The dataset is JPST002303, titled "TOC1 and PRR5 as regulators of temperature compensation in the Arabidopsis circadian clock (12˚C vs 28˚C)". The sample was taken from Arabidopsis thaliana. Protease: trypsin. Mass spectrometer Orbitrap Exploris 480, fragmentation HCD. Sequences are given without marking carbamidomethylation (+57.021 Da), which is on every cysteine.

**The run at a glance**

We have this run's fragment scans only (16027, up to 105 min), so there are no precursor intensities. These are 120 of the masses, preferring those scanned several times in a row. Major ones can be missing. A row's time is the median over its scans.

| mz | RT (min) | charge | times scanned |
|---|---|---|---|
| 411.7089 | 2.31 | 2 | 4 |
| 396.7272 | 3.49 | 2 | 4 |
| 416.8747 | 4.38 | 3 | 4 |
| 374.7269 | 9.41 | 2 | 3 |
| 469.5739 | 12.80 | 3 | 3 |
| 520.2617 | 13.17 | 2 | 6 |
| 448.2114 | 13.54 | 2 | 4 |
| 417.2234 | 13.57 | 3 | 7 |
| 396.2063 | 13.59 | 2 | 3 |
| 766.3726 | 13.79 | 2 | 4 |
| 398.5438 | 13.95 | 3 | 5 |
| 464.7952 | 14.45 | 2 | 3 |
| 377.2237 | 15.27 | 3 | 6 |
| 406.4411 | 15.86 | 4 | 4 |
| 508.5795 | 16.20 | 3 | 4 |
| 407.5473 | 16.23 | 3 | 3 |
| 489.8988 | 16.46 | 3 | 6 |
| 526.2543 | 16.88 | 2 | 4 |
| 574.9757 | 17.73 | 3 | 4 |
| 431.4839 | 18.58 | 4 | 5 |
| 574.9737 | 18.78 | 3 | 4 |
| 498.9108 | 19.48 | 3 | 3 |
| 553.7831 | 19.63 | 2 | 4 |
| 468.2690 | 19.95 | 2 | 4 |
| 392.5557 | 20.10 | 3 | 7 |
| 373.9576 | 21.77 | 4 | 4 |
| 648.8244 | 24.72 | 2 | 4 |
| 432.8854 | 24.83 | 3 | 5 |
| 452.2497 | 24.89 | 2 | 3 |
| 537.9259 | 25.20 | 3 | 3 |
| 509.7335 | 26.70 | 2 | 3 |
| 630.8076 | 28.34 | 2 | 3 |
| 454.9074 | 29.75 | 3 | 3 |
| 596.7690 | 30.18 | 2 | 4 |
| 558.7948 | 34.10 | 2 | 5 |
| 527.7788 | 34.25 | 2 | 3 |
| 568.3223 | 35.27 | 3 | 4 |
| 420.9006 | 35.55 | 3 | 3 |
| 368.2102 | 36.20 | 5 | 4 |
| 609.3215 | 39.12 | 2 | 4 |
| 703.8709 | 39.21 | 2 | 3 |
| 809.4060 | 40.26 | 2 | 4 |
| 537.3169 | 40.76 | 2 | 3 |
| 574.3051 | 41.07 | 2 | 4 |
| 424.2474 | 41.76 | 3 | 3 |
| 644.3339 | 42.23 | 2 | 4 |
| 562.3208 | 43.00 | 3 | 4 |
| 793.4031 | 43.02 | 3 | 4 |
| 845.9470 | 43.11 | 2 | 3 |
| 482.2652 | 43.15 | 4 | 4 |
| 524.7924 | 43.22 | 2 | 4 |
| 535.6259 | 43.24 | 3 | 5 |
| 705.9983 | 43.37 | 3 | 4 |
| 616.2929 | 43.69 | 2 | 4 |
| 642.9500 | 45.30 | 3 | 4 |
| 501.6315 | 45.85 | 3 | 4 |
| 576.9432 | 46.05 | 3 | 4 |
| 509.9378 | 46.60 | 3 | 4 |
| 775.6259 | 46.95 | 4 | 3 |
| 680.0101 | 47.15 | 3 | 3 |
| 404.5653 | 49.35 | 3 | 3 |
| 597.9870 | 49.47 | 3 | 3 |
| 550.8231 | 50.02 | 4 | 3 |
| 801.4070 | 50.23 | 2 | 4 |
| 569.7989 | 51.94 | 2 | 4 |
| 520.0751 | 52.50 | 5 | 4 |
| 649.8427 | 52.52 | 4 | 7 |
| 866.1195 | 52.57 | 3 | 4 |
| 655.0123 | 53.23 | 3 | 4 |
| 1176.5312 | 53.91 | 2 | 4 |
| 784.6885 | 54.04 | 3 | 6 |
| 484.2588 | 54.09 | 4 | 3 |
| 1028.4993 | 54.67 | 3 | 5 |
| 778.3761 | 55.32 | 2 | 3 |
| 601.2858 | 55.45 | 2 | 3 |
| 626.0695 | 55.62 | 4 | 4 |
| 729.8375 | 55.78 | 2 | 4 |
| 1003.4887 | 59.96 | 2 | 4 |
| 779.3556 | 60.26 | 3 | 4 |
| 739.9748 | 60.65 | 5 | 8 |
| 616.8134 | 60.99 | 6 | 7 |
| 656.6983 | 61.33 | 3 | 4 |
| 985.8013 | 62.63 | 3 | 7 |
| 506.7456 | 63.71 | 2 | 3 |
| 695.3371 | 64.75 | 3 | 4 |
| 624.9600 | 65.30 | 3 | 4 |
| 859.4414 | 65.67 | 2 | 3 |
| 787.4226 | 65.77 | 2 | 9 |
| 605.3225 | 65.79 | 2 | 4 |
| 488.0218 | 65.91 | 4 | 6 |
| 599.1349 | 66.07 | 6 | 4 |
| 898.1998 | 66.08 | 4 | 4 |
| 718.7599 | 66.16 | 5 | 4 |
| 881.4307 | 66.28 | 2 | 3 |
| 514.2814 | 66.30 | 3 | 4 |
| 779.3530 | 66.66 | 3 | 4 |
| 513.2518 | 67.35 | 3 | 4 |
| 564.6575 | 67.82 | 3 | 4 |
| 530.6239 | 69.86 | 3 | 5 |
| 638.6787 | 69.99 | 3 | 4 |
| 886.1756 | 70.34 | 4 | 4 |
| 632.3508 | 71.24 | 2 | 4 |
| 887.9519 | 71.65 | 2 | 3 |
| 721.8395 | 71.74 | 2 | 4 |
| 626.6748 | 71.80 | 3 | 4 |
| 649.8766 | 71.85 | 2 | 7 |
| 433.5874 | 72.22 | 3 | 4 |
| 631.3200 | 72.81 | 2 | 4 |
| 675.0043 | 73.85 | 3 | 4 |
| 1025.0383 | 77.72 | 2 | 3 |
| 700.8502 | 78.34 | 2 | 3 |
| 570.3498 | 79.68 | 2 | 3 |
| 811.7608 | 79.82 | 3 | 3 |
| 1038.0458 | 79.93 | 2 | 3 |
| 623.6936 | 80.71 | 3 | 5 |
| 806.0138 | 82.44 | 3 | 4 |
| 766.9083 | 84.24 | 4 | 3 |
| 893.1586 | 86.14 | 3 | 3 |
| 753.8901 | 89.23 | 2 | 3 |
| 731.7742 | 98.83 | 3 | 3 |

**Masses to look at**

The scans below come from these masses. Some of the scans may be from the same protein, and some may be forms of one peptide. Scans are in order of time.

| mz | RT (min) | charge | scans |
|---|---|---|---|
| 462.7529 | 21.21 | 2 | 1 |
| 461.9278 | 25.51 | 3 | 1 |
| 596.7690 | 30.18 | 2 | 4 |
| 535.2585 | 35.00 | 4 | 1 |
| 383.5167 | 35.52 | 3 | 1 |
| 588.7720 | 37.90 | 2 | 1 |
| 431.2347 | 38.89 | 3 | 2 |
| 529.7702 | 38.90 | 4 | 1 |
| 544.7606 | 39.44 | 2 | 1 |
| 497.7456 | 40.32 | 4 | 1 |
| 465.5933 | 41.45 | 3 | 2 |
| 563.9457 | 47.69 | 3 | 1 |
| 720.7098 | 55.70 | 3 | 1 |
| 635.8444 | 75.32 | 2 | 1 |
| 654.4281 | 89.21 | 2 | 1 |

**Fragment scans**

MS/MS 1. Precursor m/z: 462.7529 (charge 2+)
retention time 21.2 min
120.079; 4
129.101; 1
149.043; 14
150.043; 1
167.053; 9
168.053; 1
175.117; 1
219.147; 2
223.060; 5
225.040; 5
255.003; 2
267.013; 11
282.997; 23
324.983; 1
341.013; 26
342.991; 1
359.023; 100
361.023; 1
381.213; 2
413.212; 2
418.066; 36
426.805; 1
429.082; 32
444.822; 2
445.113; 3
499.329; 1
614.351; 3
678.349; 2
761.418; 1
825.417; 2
Interpreted peaks:
F immonium: 120.079
a2: 219.147
y5: 678.349
y6^2+: 413.212
y6: 825.417
y1: 175.117
First choice: VFDM(ox)LKR (fairly confident, 90%)
Protein: Eukaryotic initiation factor 4A-1 (EIF4A1, P41376)

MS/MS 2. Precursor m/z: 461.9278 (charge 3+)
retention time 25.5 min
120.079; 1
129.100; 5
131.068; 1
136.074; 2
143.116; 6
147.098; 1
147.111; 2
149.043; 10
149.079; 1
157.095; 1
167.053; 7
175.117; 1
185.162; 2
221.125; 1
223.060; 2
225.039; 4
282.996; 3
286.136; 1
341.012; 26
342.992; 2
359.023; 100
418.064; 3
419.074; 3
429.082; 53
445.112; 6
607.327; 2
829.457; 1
Interpreted peaks:
a2: 143.116
y11^2+: 607.327
y1: 175.117
y7: 829.457
First choice: AVGVEVNKQIGNR (fairly confident, 90%)
Protein: Large ribosomal subunit protein eL21z/eL21y (RPL21A, Q43291) (or a close relative)

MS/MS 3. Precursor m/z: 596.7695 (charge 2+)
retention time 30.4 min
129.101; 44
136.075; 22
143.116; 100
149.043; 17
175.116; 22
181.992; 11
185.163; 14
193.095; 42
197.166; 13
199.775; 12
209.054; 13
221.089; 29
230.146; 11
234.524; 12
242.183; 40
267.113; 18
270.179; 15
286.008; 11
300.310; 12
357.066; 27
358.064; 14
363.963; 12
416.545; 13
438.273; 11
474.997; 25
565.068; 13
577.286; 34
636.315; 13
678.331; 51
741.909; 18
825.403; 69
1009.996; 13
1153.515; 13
Interpreted peaks:
y7: 825.403
y6: 678.331
a2: 193.095
y5: 577.286
b2: 221.089
Y immonium: 136.075
y1: 175.116
First choice: GYM(ox)FTTTAER (confident, 99%)
Protein: Actin-7 (ACT7, P53492) (or a close relative)

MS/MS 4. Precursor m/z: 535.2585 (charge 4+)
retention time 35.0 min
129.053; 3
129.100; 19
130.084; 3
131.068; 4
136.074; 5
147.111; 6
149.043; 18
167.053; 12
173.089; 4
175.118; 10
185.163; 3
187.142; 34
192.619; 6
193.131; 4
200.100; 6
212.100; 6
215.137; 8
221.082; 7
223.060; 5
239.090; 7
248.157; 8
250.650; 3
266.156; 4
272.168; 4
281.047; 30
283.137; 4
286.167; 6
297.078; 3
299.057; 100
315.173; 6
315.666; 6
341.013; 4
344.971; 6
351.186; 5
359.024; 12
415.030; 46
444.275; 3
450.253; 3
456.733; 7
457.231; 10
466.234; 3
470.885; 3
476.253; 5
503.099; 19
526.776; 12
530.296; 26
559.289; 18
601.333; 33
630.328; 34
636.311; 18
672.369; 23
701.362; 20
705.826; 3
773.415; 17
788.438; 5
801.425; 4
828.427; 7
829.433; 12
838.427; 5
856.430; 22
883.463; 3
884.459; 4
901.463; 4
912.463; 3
Interpreted peaks: nothing assigned
First choice: unassigned

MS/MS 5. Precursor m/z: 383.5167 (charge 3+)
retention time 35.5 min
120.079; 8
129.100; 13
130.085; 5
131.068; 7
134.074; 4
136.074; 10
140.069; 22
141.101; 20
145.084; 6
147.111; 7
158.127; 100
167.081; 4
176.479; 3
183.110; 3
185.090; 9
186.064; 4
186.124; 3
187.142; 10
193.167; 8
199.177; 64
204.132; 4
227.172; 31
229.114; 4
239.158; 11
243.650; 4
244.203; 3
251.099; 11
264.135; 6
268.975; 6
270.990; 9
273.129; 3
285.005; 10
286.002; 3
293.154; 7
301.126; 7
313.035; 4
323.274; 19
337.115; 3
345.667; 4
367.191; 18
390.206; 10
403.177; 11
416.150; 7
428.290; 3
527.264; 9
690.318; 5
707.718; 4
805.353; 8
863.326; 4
Interpreted peaks:
y1-18: 129.100
y6^2+: 403.177
y3: 390.206
Y immonium: 136.074
y4: 527.264
y6: 805.353
y1: 147.111
y4^2+: 264.135
y5: 690.318
y1-17: 130.085
y5^2+: 345.667
y2: 204.132
First choice: ETLDYHWGK (fairly confident, 90%)
Protein: Superoxide dismutase [Fe] 2, chloroplastic (FSD2, Q9LU64)

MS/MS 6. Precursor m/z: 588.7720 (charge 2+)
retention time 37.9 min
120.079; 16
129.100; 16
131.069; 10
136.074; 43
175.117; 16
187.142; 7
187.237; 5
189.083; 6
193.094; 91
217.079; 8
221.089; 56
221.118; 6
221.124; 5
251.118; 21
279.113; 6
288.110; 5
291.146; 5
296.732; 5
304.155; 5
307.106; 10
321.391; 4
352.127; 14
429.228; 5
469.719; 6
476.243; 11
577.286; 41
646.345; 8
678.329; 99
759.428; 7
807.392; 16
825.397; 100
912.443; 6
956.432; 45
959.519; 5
Against scan 3, this peptide measures about 15.99 Da lighter. The peaks in common include scan 3's b2, y1, y5, y6 and y7.
Interpreted peaks:
y7: 825.397
y6: 678.329
a2: 193.094
b2: 221.089
y8: 956.432
Y immonium: 136.074
y5: 577.286
int. MF-28: 251.118
F immonium: 120.079
y1: 175.117
y7-18: 807.392
b3: 352.127
y4: 476.243
y8-18^2+: 469.719
int. MF: 279.113
y2: 304.155
First choice: GYMFTTTAER (confident, 99%)
Protein: Actin-7 (ACT7, P53492) (or a close relative)

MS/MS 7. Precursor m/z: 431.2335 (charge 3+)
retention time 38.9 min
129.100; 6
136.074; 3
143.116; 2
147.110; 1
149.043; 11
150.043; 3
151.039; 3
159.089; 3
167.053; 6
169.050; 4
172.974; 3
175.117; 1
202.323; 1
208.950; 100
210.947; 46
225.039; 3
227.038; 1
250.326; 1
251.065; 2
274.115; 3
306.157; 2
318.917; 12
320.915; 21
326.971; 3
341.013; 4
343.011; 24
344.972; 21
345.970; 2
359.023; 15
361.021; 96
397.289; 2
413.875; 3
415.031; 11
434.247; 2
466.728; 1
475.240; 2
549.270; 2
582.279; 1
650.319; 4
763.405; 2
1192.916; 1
Interpreted peaks:
y5: 650.319
W immonium: 159.089
y4: 549.270
y3: 434.247
y6: 763.405
y2: 306.157
y7^2+: 475.240
y7-17^2+: 466.728
y1: 175.117
First choice: KVDWLTDKMR (fairly confident, 90%)
Protein: Eukaryotic initiation factor 4A-1 (EIF4A1, P41376) (or a close relative)

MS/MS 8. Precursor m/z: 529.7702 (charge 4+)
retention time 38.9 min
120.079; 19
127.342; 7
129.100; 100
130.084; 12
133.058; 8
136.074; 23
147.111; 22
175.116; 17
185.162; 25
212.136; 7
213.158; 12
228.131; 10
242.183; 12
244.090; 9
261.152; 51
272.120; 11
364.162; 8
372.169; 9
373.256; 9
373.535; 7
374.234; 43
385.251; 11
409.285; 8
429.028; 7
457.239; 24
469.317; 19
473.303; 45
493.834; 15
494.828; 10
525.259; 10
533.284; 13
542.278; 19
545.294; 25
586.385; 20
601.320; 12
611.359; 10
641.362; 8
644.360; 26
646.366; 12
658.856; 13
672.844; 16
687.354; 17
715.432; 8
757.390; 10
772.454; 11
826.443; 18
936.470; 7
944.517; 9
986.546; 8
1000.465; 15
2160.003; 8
Interpreted peaks:
y6: 644.360
y5: 545.294
Y immonium: 136.074
F immonium: 120.079
y1: 175.116
y12^2+: 687.354
y7: 772.454
p-18^4+: 525.259
b6^2+: 372.169
y3: 373.256
First choice: KYQAHDPDNQFKVGDVVR (fairly confident, 90%)
Protein: Small ribosomal subunit protein uS17c (RPS17, P16180)

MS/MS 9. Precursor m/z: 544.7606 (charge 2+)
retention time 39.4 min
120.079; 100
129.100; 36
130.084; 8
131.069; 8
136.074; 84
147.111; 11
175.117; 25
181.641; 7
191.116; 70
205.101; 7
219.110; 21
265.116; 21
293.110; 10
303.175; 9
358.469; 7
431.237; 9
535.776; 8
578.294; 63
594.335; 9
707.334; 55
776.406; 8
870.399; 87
Interpreted peaks:
F immonium: 120.079
y6: 870.399
Y immonium: 136.074
a2: 191.116
y4: 578.294
y5: 707.334
y1: 175.117
int. YE-28: 265.116
b2: 219.110
int. YE: 293.110
y2: 303.175
y3: 431.237
First choice: AFYEFQQR (confident, 99%)
Protein: Photosystem I assembly factor PSA3, chloroplastic (PSA3, Q9M3C6)

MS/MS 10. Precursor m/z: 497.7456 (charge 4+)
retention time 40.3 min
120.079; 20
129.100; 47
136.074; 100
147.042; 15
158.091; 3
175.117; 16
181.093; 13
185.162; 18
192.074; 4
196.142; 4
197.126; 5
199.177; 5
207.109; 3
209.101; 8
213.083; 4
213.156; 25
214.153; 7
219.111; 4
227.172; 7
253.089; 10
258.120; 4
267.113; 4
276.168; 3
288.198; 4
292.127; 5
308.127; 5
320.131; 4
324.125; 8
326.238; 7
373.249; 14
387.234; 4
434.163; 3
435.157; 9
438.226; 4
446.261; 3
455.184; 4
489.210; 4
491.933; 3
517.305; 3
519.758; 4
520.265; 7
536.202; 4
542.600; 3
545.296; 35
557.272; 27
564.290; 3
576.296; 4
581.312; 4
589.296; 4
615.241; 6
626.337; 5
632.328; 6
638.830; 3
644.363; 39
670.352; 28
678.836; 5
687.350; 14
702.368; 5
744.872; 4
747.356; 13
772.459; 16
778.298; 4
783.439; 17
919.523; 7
Against scan 8, this peptide measures about 128.10 Da lighter. The peaks in common include that scan's y1, y3, y5, y6, y7 and y12^2+. Moved by the same mass, divided by the ion's charge: scan 8's b6^2+ to 308.127 (b5^2+ here).
Interpreted peaks:
Y immonium: 136.074
y6: 644.363
y5: 545.296
F immonium: 120.079
y7: 772.459
y1: 175.117
y12^2+: 687.350
y3: 373.249
int. HD: 253.089
int. AHD: 324.125
int. AH: 209.101
y8: 919.523
b5: 615.241
b5^2+: 308.127
b2: 292.127
y12-17^2+: 678.836
y10^2+: 581.312
int. PDNQ: 455.184
y13^2+: 744.872
int. DP: 213.083
y1-17: 158.091
int. FK: 276.168
y14^3+: 542.600
y11^2+: 638.830
First choice: YQAHDPDNQFKVGDVVR (confident, 99%)
Protein: Small ribosomal subunit protein uS17c (RPS17, P16180)

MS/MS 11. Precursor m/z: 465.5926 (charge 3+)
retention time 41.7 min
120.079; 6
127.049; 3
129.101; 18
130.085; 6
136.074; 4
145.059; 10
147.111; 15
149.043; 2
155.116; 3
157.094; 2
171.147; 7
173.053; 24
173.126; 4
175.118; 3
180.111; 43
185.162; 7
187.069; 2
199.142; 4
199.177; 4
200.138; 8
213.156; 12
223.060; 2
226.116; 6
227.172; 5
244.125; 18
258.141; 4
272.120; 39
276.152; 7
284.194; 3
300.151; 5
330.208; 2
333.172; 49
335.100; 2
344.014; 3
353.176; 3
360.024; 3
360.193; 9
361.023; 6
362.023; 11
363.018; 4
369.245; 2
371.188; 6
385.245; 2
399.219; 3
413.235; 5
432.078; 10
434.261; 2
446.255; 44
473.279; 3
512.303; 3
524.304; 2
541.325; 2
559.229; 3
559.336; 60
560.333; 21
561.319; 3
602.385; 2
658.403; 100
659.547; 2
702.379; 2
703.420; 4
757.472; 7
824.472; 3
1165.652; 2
Interpreted peaks:
y1-18: 129.101
y1: 147.111
y2: 276.152
y1-17: 130.085
b3: 300.151
b4: 413.235
y2-18: 258.141
b2: 187.069
First choice: DALIDAAAHKIEK (fairly confident, 90%)
Protein: Phospholipid-transporting ATPase (AT9943_LOCUS12241, A0A7G2ELZ2)
Probably co-isolated: DGVVLIGEK/2 at m/z 465.27, with b2 173.053, b3 272.120, y3 333.172, b4 371.188, y4 446.255, y5 559.336, y6 658.403, y7 757.472

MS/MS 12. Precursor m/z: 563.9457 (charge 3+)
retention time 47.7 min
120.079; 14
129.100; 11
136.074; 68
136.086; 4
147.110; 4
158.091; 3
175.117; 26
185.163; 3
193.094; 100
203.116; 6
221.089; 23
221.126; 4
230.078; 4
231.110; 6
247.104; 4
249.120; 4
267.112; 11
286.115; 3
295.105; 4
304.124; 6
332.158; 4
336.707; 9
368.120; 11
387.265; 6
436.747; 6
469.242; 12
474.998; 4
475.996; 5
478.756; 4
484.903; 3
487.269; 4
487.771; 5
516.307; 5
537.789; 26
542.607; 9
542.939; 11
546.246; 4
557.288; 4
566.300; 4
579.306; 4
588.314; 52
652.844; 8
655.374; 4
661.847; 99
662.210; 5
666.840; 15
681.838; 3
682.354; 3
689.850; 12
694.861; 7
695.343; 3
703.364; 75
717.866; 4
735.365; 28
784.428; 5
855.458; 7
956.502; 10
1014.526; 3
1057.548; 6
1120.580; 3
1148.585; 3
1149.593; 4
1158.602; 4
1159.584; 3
Interpreted peaks:
a2: 193.094
y11^2+: 661.847
y12-64^2+: 703.364
Y immonium: 136.074
y10^2+: 588.314
y12^2+: 735.365
y1: 175.117
y9^2+: 537.789
b2: 221.089
F immonium: 120.079
b3: 368.120
int. M(ox)F-28: 267.112
p-64^3+ isotope: 542.939
y8-17: 956.502
y5^2+: 336.707
p-64^3+: 542.607
y11-18^2+: 652.844
y7-17: 855.458
b3-64: 304.124
y7^2+: 436.747
int. FT-18: 231.110
y9-17: 1057.548
y3: 387.265
y6-17: 784.428
y4: 516.307
y8^2+ isotope: 487.771
y10-18^2+: 579.306
int. M(ox)F: 295.105
y8^2+: 487.269
int. FT-28: 221.126
y8-17^2+: 478.756
int. FT: 249.120
y5-17: 655.374
y10-17: 1158.602
y1-17: 158.091
First choice: GYM(ox)FTTTAEREIVR (confident, 99%)
Protein: Actin-7 (ACT7, P53492) (or a close relative)

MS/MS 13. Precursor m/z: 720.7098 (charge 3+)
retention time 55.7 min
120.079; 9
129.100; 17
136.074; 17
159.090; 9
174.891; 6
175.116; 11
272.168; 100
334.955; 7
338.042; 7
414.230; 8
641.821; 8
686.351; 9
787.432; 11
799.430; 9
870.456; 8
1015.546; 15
Interpreted peaks:
y2: 272.168
Y immonium: 136.074
b9: 1015.546
b7: 787.432
y1: 175.116
y7: 799.430
y8: 870.456
First choice: ISGRPLYLDM(ox)QATTPIDPR (fairly confident, 90%)
Protein: Cysteine desulfurase, mitochondrial (NIFS1, O49543)

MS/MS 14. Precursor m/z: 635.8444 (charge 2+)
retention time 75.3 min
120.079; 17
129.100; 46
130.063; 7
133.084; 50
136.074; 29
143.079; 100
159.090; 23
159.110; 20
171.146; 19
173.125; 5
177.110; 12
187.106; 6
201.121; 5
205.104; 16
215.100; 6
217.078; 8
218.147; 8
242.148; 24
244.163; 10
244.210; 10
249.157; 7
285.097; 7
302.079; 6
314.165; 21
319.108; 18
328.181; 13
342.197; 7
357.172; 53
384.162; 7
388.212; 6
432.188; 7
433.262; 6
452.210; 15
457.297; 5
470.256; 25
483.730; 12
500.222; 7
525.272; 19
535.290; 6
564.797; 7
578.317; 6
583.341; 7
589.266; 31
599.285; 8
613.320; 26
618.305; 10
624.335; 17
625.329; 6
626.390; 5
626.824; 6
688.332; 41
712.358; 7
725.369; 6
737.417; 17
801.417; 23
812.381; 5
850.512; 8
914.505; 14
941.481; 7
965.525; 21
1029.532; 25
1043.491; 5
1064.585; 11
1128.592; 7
Interpreted peaks:
b3: 357.172
y5: 688.332
y8: 1029.532
b4: 470.256
b2: 242.148
y6: 801.417
y7: 914.505
b5: 583.341
First choice: IQDIIQRDNR (fairly confident, 90%)
Protein: Uncharacterized protein (A0MF45)

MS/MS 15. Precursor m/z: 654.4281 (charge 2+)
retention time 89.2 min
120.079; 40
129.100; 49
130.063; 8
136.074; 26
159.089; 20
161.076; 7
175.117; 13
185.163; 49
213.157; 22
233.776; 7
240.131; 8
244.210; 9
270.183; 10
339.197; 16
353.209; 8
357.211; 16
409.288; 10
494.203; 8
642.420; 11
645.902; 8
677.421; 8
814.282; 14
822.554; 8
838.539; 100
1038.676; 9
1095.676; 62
Interpreted peaks:
y8: 838.539
y11: 1095.676
a2: 185.163
b2: 213.157
b4: 357.211
b4-18: 339.197
y1: 175.117
y6: 642.420
b3: 270.183
y10: 1038.676
p-17^2+: 645.902
First choice: VIGSLPVIGLLAR (fairly confident, 90%)
Protein: Photosystem I assembly factor PSA3, chloroplastic (PSA3, Q9M3C6)

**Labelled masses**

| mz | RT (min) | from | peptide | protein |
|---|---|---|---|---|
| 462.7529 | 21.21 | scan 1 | VFDM(ox)LKR | EIF4A1 |
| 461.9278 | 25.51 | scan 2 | AVGVEVNKQIGNR | RPL21A (or a close relative) |
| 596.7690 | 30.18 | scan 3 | GYM(ox)FTTTAER | ACT7 (or a close relative) |
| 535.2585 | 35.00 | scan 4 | unassigned | - |
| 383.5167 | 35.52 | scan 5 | ETLDYHWGK | FSD2 |
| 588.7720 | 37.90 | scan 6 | GYMFTTTAER | ACT7 (or a close relative) |
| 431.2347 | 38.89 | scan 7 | KVDWLTDKMR | EIF4A1 (or a close relative) |
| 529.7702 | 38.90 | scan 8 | KYQAHDPDNQFKVGDVVR | RPS17 |
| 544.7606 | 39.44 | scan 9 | AFYEFQQR | PSA3 |
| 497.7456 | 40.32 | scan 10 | YQAHDPDNQFKVGDVVR | RPS17 |
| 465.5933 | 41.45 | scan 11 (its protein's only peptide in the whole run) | DALIDAAAHKIEK | Phospholipid-transporting ATPase (A0A7G2ELZ2) (rests on one peptide) |
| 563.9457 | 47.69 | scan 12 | GYM(ox)FTTTAEREIVR | ACT7 (or a close relative) |
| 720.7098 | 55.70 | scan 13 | ISGRPLYLDM(ox)QATTPIDPR | NIFS1 |
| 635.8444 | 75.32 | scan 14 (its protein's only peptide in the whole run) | IQDIIQRDNR | Uncharacterized protein (A0MF45) (rests on one peptide) |
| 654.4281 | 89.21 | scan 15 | VIGSLPVIGLLAR | PSA3 |

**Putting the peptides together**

- Scans 1 and 7: 2 peptides of Eukaryotic initiation factor 4A-1 (EIF4A1, P41376). These scans cover residues 168-174 and 290-299 of its 412 residues. 1 of the peptides could also come from a close relative.
- Scans 3, 6 and 12: 2 peptides of Actin-7 (ACT7, P53492). These scans cover residues 199-212 of its 377 residues. Each could also come from a close relative.
- Scans 8 and 10: 2 peptides of Small ribosomal subunit protein uS17c (RPS17, P16180). These scans cover residues 88-105 of its 149 residues.
- Scans 9 and 15: 2 peptides of Photosystem I assembly factor PSA3, chloroplastic (PSA3, Q9M3C6). These scans cover residues 61-73 and 106-113 of its 277 residues.